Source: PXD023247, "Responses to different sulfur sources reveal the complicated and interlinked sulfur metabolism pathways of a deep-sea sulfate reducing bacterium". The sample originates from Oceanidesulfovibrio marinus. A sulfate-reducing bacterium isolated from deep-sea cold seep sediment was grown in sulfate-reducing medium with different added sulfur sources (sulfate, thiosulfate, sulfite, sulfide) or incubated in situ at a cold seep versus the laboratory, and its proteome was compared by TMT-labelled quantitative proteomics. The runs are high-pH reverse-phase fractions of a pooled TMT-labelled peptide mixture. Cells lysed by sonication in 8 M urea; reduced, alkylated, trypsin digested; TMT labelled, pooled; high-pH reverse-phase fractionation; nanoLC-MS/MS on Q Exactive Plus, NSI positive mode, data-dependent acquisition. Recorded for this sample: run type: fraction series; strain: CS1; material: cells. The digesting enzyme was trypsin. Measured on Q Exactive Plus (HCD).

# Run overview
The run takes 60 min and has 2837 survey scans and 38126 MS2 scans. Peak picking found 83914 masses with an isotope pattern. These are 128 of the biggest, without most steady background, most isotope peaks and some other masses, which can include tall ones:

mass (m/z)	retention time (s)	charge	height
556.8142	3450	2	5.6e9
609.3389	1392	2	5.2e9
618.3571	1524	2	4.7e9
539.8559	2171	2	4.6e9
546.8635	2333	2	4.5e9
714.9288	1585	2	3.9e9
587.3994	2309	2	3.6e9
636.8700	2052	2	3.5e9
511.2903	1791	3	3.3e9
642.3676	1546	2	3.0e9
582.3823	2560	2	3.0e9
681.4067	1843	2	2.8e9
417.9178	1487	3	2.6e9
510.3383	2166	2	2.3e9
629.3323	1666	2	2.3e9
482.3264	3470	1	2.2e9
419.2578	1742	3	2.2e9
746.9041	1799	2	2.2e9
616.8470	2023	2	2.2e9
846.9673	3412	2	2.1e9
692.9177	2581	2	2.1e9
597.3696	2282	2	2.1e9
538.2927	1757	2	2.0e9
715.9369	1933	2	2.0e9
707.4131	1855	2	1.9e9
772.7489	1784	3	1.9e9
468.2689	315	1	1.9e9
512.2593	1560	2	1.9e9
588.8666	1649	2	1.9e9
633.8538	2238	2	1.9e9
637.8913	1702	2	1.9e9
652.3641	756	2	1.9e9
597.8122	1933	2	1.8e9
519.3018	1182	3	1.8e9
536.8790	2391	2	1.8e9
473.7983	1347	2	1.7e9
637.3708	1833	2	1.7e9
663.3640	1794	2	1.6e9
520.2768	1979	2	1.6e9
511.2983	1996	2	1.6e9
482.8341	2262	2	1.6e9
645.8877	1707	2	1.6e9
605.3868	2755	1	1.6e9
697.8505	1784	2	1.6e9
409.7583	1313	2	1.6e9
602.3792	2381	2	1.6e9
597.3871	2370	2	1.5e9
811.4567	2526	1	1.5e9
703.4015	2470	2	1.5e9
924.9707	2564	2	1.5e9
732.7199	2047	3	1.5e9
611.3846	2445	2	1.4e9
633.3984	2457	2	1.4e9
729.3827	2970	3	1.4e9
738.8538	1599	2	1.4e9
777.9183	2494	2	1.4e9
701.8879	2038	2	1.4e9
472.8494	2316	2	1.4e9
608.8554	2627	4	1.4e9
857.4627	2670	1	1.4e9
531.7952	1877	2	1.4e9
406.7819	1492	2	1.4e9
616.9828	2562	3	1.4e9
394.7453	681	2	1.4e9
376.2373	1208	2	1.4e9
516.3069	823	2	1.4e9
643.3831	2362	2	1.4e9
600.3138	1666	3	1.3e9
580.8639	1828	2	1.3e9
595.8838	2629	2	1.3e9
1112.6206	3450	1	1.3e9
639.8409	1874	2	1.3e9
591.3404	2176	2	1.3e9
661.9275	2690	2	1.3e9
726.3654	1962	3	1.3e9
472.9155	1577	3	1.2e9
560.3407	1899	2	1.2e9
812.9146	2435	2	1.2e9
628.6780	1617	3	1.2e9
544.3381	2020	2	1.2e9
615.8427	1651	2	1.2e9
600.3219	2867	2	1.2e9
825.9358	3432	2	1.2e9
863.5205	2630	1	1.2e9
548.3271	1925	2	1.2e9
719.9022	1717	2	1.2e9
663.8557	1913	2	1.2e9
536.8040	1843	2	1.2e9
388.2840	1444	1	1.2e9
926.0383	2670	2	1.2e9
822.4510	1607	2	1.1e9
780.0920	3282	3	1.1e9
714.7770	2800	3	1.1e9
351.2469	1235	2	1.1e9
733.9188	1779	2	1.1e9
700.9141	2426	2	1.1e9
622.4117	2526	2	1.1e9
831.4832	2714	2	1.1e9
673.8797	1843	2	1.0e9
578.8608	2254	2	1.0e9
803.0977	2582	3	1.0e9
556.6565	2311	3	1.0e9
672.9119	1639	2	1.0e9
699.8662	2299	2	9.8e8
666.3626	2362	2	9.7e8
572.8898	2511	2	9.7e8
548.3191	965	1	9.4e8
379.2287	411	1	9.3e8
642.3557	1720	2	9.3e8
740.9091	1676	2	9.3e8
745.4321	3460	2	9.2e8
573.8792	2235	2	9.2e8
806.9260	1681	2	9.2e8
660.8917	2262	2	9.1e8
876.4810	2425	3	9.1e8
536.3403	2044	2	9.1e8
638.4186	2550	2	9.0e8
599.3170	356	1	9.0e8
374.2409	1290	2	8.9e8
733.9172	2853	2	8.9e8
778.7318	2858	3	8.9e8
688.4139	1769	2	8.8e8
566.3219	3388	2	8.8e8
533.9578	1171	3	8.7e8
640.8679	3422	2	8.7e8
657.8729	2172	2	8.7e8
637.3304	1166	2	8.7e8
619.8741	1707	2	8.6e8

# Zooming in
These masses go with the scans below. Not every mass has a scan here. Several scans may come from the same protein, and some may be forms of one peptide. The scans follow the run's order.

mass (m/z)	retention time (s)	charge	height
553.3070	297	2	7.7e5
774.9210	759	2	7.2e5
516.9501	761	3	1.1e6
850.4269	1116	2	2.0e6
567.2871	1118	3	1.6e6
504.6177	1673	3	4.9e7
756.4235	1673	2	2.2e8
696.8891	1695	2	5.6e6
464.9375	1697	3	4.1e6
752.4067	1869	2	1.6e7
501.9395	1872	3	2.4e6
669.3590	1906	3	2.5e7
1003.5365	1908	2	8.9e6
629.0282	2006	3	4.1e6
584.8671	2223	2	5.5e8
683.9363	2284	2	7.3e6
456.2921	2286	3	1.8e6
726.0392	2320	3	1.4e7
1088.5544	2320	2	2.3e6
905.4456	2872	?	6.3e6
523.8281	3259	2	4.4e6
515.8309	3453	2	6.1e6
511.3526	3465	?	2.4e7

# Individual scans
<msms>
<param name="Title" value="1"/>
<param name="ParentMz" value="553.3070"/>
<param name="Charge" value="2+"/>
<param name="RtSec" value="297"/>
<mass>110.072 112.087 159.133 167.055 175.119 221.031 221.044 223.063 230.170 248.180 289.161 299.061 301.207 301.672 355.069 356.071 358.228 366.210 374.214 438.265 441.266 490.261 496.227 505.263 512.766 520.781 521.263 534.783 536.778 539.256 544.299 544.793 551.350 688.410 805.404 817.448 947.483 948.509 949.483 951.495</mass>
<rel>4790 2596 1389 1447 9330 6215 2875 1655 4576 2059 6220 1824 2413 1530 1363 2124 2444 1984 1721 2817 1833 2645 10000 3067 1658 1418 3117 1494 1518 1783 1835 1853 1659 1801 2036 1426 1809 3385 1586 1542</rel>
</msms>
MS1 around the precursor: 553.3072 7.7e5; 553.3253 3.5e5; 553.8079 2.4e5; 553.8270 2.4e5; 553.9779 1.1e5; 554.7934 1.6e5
Fragment ions: 110.072: imm H, 112.087: imm R-NH3, 175.119: y1, 230.170: whole tag, 289.161: y2, 301.207: b1, 438.265: b2, 544.299: precursor-H2O 2+, 544.793: precursor-NH3 2+, 551.350: b3, 688.410: b4, 805.404: y6, 817.448: b5
Best hit: (+229.16)-AHLHENR
Probability correct: 99%
Also possible: none

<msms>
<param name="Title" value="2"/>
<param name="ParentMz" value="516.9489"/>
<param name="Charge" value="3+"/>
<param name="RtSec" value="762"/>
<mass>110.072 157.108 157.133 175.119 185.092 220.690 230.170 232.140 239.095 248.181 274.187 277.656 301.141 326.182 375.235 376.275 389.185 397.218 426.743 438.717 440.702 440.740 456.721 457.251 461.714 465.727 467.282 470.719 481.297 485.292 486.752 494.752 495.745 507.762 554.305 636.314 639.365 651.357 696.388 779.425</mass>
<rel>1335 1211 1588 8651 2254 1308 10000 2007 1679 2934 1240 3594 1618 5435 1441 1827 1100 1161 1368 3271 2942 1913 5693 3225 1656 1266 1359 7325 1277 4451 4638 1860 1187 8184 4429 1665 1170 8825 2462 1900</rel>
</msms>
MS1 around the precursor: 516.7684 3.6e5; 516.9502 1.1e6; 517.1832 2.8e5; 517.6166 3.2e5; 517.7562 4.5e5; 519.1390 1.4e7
Fragment ions: 157.108: y1-H2O, 175.119: y1, 230.170: whole tag, 277.656: y5 2+, 326.182: y6 2+, 457.251: y4, 467.282: b3-H2O, 485.292: b3, 554.305: y5, 639.365: b5, 651.357: y6, 696.388: b6, 779.425: b7-H2O
Best hit: (+229.16)-PASPGGTTPPPGQR
Probability correct: 99%
Also possible: none

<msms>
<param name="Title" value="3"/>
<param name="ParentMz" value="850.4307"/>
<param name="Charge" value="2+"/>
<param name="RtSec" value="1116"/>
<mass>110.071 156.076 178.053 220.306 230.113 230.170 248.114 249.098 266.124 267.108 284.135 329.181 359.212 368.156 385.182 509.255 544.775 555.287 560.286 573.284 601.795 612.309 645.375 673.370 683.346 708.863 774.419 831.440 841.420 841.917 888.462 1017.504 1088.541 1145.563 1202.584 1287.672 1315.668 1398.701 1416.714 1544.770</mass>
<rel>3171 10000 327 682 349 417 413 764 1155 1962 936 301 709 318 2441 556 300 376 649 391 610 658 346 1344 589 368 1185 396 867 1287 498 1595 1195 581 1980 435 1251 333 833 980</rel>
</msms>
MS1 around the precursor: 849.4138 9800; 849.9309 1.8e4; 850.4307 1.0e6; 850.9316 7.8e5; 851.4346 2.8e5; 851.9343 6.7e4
Fragment ions: 110.071: imm H, 156.076: y1, 230.113: int TQ, 230.170: whole tag, 266.124: y2-H2O, 267.108: y2-NH3, 284.135: y2, 329.181: int NIT, 359.212: b1, 368.156: y3-NH3, 385.182: y3, 555.287: y5, 560.286: b3, 612.309: y6, 645.375: a4, 673.370: b4, 683.346: y7, 774.419: b5, 831.440: b6, 841.420: precursor-H2O 2+, 841.917: precursor-NH3 2+, 888.462: b7, 1017.504: b8, 1088.541: b9, 1145.563: b10, 1202.584: b11, 1287.672: a12, 1315.668: b12, 1398.701: b13-H2O, 1416.714: b13, 1544.770: b14
Best hit: (+229.16)-ESNITGGEAGGITQH
Probability correct: 99%
Also possible: none

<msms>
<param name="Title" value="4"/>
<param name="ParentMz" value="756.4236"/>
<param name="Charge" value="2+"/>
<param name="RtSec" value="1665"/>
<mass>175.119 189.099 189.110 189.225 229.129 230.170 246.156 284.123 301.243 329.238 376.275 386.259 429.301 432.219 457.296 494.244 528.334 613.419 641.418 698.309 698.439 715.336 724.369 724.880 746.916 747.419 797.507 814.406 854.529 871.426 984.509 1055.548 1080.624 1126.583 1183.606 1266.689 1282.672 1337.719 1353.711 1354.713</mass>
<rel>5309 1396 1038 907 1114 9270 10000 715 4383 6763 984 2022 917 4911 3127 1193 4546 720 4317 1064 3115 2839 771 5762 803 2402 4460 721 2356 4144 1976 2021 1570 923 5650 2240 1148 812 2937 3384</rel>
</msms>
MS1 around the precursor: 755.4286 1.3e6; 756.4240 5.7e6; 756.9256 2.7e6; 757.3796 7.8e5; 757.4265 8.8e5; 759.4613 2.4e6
Fragment ions: 175.119: y1, 229.129: y2-NH3, 230.170: whole tag, 246.156: y2, 284.123: int GPE, 301.243: a1, 329.238: b1, 386.259: b2, 429.301: a3, 432.219: y4, 457.296: b3, 528.334: b4, 613.419: a5, 641.418: b5, 698.309: y7-NH3, 698.439: b6, 715.336: y7, 747.419: precursor-H2O 2+, 797.507: b7, 814.406: y8, 854.529: b8, 871.426: y9, 984.509: y10, 1055.548: y11, 1080.624: b10, 1126.583: y12, 1183.606: y13, 1266.689: b12, 1337.719: b13
Best hit: (+229.16)-VGAAIGVGPEGEAR
Probability correct: 99%
Also possible: none

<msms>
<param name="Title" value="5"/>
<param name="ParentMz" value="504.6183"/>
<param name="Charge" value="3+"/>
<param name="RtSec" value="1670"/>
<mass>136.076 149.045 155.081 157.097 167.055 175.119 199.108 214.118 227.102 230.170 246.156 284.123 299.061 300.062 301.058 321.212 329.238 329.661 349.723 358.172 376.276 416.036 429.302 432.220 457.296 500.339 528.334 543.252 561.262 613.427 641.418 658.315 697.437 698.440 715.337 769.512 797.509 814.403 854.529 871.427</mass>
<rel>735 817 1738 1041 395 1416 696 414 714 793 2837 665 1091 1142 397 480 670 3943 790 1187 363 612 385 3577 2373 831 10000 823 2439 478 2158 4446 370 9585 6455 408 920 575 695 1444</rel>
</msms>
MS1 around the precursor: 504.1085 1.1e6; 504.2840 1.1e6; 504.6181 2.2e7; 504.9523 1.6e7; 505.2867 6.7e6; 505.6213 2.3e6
The same neutral mass as scan 4, in a different charge state and at about the same time. Shared peaks include that scan's b7, b8, y1, y2, y4, y7, y8 and y9.
Fragment ions: 155.081: int GP, 157.097: int GV, 175.119: y1, 199.108: int PE-CO, 214.118: int GVG, 227.102: int PE, 230.170: whole tag, 246.156: y2, 284.123: int GPE, 329.238: b1, 329.661: y6 2+, 358.172: y7 2+, 429.302: a3, 432.220: y4, 457.296: b3, 500.339: a4, 528.334: b4, 543.252: y5-H2O, 561.262: y5, 613.427: a5, 641.418: b5, 658.315: y6, 698.440: b6, 715.337: y7, 769.512: a7, 797.509: b7, 814.403: y8, 854.529: b8, 871.427: y9
Best hit: (+229.16)-VGAAIGVGPEGEAR
Probability correct: 99%
Also possible: none

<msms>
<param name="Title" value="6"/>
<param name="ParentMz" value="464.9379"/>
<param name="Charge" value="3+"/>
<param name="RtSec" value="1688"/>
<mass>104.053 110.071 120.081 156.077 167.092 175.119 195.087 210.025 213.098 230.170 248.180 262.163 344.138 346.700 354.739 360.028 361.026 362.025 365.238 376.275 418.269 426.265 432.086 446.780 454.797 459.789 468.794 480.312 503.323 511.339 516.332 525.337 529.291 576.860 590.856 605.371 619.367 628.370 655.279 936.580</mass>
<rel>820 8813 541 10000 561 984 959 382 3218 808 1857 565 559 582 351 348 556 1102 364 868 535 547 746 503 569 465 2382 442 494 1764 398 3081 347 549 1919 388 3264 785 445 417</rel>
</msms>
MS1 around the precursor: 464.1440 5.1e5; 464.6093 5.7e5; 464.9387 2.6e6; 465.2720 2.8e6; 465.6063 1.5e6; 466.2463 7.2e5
Fragment ions: 104.053: imm M, 110.071: imm H, 156.077: y1, 195.087: y2-H2O, 213.098: y2, 230.170: whole tag, 262.163: b3-NH3 2+, 344.138: y3, 418.269: b6 2+, 426.265: b2-NH3, 459.789: b7-H2O 2+, 468.794: b7 2+, 516.332: b8-H2O 2+, 525.337: b8 2+, 590.856: b9 2+, 619.367: b10 2+, 936.580: b7
Best hit: (+229.16)-GRPPVVTIMGH
Probability correct: 98%
Also possible: none

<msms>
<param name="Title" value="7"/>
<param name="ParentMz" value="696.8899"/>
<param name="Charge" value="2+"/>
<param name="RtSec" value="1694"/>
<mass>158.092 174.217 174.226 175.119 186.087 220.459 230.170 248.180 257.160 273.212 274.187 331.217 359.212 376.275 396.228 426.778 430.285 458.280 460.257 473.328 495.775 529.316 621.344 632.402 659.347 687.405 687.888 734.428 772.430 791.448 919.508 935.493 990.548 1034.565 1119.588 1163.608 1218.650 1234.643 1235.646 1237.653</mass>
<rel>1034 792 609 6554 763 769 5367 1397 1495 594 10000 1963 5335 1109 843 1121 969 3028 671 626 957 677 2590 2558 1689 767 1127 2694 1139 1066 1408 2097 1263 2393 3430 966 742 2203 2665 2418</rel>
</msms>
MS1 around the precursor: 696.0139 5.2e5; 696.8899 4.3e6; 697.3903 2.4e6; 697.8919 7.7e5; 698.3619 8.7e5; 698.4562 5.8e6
Fragment ions: 158.092: y1-NH3, 175.119: y1, 186.087: int GQ, 230.170: whole tag, 257.160: y2-NH3, 274.187: y2, 331.217: a1, 359.212: b1, 430.285: a2, 458.280: b2, 621.344: b3, 659.347: y6, 687.888: precursor-H2O 2+, 734.428: b4, 772.430: y7, 791.448: b5, 919.508: b6, 935.493: y8, 990.548: b7, 1034.565: y9, 1119.588: b8, 1218.650: b9
Best hit: (+229.16)-EVYLGQAEVR
Probability correct: 99%
Also possible: none

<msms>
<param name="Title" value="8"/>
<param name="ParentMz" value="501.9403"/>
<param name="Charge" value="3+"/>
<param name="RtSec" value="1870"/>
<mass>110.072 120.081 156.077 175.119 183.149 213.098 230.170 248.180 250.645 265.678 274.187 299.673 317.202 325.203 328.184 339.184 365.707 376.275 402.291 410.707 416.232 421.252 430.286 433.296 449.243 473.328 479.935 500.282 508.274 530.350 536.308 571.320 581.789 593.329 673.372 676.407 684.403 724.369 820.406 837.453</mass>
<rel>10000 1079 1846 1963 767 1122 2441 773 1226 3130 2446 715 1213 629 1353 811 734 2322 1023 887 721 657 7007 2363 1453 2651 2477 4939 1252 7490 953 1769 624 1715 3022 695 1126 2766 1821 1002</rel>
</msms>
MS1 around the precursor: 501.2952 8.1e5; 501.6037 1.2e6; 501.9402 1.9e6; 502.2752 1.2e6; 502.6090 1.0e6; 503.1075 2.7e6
Fragment ions: 175.119: y1, 230.170: whole tag, 250.645: y4 2+, 274.187: y2, 317.202: a1, 416.232: b2, 500.282: y4, 571.320: y5, 673.372: b5, 684.403: y6, 820.406: b6
Best hit: (+229.16)-DALSGM(+15.99)LAPEVR
Probability correct: 99%
Also possible: none

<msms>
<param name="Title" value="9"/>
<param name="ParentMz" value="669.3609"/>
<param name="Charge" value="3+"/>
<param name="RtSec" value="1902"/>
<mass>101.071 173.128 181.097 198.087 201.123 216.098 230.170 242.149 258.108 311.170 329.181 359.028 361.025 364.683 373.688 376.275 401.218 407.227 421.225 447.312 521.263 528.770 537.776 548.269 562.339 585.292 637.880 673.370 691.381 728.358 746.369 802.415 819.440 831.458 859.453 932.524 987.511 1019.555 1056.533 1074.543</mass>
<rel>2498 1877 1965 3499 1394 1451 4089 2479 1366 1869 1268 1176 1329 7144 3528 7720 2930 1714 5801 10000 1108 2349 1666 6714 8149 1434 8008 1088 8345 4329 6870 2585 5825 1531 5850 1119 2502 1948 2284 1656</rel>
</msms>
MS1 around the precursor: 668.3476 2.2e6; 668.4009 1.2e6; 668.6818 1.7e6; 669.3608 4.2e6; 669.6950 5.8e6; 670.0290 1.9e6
Fragment ions: 101.071: imm Q, 173.128: int SL-CO, 198.087: int QS-H2O, 201.123: int SL, 216.098: int QS, 230.170: whole tag, 242.149: int IQ, 258.108: int QE, 311.170: int IQS-H2O, 329.181: int IQS, 376.275: y1, 401.218: y5-H2O 2+, 447.312: y2, 548.269: b3, 562.339: y3, 673.370: y4-H2O, 691.381: y4, 728.358: b5-H2O, 746.369: b5, 802.415: y5-NH3, 819.440: y5, 831.458: a6, 859.453: b6, 932.524: y6, 987.511: b7, 1019.555: y7, 1056.533: b8-H2O, 1074.543: b8
Best hit: (+229.16)-TGC(+57.02)PTIQSLQEDAK(+229.16)
Probability correct: 99%
Also possible: none

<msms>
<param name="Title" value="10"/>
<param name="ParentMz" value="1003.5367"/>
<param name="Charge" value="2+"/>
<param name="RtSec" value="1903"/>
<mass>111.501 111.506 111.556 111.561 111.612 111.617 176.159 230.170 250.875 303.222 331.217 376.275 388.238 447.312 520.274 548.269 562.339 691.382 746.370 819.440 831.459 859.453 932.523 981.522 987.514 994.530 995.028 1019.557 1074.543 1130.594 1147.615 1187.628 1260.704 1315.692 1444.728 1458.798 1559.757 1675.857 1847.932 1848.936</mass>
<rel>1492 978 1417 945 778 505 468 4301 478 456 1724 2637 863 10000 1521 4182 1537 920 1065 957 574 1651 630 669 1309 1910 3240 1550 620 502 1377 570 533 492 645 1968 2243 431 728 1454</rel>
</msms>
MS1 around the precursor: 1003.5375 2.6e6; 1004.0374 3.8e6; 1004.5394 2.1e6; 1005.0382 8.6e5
The same neutral mass as scan 9, in a different charge state and at about the same time. Shared peaks include scan 9's b8, y1, y2, y3, y4, y5, y6 and y7.
Fragment ions: 230.170: whole tag, 303.222: a1, 331.217: b1, 376.275: y1, 388.238: b2, 447.312: y2, 520.274: a3, 548.269: b3, 562.339: y3, 691.382: y4, 746.370: b5, 819.440: y5, 831.459: a6, 859.453: b6, 932.523: y6, 987.514: b7, 994.530: precursor-H2O 2+, 995.028: precursor-NH3 2+, 1019.557: y7, 1074.543: b8, 1130.594: y8-NH3, 1147.615: y8, 1187.628: b9, 1260.704: y9, 1315.692: b10, 1444.728: b11, 1458.798: y11, 1559.757: b12, 1675.857: y13
Best hit: (+229.16)-TGC(+57.02)PTIQSLQEDAK(+229.16)
Probability correct: 99%
Also possible: none

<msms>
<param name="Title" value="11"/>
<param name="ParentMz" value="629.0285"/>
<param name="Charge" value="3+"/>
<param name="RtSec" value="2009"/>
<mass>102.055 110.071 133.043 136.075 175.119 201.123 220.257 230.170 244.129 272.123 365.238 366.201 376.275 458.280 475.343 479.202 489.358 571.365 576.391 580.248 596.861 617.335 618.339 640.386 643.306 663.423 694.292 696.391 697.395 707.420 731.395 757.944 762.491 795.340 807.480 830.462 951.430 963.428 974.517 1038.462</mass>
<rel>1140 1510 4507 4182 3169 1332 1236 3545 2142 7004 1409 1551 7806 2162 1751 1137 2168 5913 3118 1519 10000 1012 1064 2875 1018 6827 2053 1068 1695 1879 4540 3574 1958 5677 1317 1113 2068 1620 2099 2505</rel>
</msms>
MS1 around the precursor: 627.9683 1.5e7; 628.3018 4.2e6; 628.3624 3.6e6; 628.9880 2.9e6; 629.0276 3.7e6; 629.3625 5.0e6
Fragment ions: 136.075: imm Y, 230.170: whole tag, 376.275: y1, 489.358: y2, 576.391: y3, 663.423: y4, 762.491: y5
Best hit: (+229.16)-DGVVTYTGTVSSLK(+229.16)
Probability correct: 90%
Also possible: none

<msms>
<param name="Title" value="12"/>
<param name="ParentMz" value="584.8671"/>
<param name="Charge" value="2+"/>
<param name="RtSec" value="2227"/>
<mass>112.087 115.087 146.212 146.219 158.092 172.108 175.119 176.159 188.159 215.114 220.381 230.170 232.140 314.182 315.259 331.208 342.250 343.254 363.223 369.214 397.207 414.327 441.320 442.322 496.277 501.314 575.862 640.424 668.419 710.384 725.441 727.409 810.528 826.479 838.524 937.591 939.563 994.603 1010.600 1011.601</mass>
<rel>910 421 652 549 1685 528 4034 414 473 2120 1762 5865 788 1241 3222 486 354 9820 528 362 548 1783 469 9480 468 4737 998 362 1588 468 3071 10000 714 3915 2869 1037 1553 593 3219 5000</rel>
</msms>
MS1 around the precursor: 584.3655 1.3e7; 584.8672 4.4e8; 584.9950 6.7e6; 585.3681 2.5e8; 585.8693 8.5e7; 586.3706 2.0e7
Fragment ions: 112.087: imm R-NH3, 158.092: y1-NH3, 175.119: y1, 215.114: y2-NH3, 230.170: whole tag, 232.140: y2, 314.182: y3-NH3, 315.259: a1, 331.208: y3, 343.254: b1, 397.207: int PEGI, 414.327: a2, 442.322: b2, 496.277: int PEGIV, 501.314: y5, 575.862: precursor-H2O 2+, 640.424: a4, 668.419: b4, 710.384: y7-NH3, 725.441: b5, 727.409: y7, 810.528: a6, 826.479: y8, 838.524: b6, 937.591: b7
Best hit: (+229.16)-LVPEGIVGR
Probability correct: 99%
Also possible: none

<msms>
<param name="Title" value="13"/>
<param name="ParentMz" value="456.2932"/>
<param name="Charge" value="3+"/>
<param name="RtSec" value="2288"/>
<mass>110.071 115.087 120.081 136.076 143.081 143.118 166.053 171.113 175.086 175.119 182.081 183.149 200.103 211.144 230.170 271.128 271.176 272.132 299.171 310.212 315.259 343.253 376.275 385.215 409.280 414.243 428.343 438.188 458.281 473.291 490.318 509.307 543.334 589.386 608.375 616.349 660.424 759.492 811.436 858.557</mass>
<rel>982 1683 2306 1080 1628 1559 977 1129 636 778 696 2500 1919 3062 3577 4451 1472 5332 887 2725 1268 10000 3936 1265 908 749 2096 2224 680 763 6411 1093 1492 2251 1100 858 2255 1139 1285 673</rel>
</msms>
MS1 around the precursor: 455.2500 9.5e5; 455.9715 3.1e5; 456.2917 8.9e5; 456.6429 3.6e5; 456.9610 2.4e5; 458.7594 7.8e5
Fragment ions: 115.087: a2, 143.081: b2, 200.103: b3, 230.170: whole tag, 271.176: a4, 299.171: b4, 310.212: int VPI, 376.275: y1, 409.280: int VPIV, 473.291: y2-NH3, 490.318: y2, 509.307: b6, 589.386: y3, 608.375: b7, 660.424: y4, 759.492: y5, 858.557: y6
Best hit: AAGVPIVVAVNK(+229.16)
Probability correct: 99%
Also possible: none

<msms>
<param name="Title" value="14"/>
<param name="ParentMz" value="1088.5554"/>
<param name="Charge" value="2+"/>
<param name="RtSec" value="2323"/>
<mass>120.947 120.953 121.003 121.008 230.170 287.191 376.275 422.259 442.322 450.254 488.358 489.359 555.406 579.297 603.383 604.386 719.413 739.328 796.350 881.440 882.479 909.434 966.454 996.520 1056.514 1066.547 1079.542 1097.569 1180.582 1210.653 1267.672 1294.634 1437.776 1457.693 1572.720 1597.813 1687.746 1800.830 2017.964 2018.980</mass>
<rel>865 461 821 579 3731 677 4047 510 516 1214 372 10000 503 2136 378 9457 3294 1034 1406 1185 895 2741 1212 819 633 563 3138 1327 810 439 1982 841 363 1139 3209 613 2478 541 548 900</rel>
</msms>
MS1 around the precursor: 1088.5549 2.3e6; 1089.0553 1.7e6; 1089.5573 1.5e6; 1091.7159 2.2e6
Fragment ions: 230.170: whole tag, 287.191: b1, 376.275: y1, 422.259: a2, 450.254: b2, 489.359: y2, 579.297: b3, 604.386: y3, 719.413: y4, 739.328: b4, 796.350: b5, 881.440: a6, 882.479: y5, 909.434: b6, 966.454: b7, 996.520: y6, 1079.542: b8, 1097.569: y7, 1180.582: b9, 1210.653: y8, 1267.672: y9, 1294.634: b10, 1437.776: y11, 1457.693: b11, 1572.720: b12, 1597.813: y12, 1687.746: b13, 1800.830: b14
Best hit: (+229.16)-GYEC(+57.02)GIGLTNYN(+0.98)DIK(+229.16)
Probability correct: 99%
Also possible: none

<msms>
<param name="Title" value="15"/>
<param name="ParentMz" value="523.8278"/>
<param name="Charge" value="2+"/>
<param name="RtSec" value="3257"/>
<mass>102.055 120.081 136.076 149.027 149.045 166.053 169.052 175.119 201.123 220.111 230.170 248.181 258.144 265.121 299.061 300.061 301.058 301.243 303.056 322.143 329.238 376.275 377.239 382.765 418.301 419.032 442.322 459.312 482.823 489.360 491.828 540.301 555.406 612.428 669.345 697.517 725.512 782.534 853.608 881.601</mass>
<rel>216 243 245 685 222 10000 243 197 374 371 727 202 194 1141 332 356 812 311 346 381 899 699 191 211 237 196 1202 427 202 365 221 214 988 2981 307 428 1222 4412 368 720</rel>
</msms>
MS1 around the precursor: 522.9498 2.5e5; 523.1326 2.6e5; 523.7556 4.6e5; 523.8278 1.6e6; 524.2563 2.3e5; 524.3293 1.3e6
Fragment ions: 102.055: y1-CH4SO, 166.053: y1, 201.123: y2-CH4SO, 230.170: whole tag, 258.144: y3-CH4SO, 265.121: y2, 301.243: a1, 322.143: y3, 329.238: b1, 442.322: b2, 491.828: precursor-CH4SO 2+, 555.406: b3, 612.428: b4, 697.517: a5, 725.512: b5, 782.534: b6, 853.608: a7, 881.601: b7
Best hit: (+229.16)-VLLGLGVM(+15.99)
Probability correct: 99%
Also possible: none

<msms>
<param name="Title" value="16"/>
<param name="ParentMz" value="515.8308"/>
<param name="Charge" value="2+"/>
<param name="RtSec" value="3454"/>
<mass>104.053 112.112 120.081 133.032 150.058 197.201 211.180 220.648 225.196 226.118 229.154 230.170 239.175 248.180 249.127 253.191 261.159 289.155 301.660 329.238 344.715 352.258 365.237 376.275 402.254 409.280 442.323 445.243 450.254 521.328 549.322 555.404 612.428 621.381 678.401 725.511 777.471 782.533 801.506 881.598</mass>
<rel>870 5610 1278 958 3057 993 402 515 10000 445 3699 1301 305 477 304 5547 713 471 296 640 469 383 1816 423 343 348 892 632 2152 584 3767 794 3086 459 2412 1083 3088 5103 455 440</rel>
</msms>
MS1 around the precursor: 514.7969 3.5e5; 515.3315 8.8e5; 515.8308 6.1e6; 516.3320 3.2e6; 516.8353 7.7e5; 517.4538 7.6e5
Relative to scan 15, the neutral mass is about 15.99 Da lighter. The peaks in common include scan 15's b1, b2, b3, b4, b5, b6 and b7. Shifted by that mass: scan 15's y1 to 150.058, y2 to 249.127.
Fragment ions: 104.053: imm M, 150.058: y1, 230.170: whole tag, 249.127: y2, 329.238: b1, 442.323: b2, 555.404: b3, 612.428: b4, 725.511: b5, 782.533: b6, 881.598: b7
Best hit: (+229.16)-VLLGLGVM
Probability correct: 99%
Also possible: none

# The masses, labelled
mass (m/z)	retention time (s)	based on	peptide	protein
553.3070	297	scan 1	(+229.16)-AHLHENR	guaB
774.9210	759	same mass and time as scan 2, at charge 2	(+229.16)-PASPGGTTPPPGQR	infB
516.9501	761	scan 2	(+229.16)-PASPGGTTPPPGQR	infB
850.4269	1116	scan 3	(+229.16)-ESNITGGEAGGITQH	infB
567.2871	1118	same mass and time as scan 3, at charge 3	(+229.16)-ESNITGGEAGGITQH	infB
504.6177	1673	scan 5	(+229.16)-VGAAIGVGPEGEAR	guaB
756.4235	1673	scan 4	(+229.16)-VGAAIGVGPEGEAR	guaB
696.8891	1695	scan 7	(+229.16)-EVYLGQAEVR	infB
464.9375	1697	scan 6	(+229.16)-GRPPVVTIMGH	infB
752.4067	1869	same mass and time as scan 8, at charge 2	(+229.16)-DALSGM(+15.99)LAPEVR	infB
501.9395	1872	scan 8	(+229.16)-DALSGM(+15.99)LAPEVR	infB
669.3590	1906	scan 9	(+229.16)-TGC(+57.02)PTIQSLQEDAK(+229.16)	guaB
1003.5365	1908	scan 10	(+229.16)-TGC(+57.02)PTIQSLQEDAK(+229.16)	guaB
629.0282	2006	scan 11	(+229.16)-DGVVTYTGTVSSLK(+229.16)	infB
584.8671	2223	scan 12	(+229.16)-LVPEGIVGR	guaB
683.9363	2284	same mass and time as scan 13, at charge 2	AAGVPIVVAVNK(+229.16)	infB
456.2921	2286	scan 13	AAGVPIVVAVNK(+229.16)	infB
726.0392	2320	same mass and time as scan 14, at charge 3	(+229.16)-GYEC(+57.02)GIGLTNYN(+0.98)DIK(+229.16)	infB
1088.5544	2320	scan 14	(+229.16)-GYEC(+57.02)GIGLTNYN(+0.98)DIK(+229.16)	infB
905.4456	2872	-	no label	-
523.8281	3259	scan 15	(+229.16)-VLLGLGVM(+15.99)	infB
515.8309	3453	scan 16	(+229.16)-VLLGLGVM	infB
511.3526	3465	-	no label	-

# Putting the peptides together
- Scans 1, 4, 5, 9, 10 and 12: 4 peptides of Inosine-5'-monophosphate dehydrogenase (guaB, A0A6P1ZEJ9). These scans cover residues 171-177, 218-231, 412-420 and 445-458 of its 489 residues.
- Scans 2, 3, 6, 7, 8, 11, 13, 14, 15 and 16: 9 peptides of Translation initiation factor IF-2 (infB, A0A6P1ZGM7). These scans cover residues 299-312, 421-428, 475-485, 499-513, 574-585, 866-887, 919-932 and 944-958 of its 976 residues.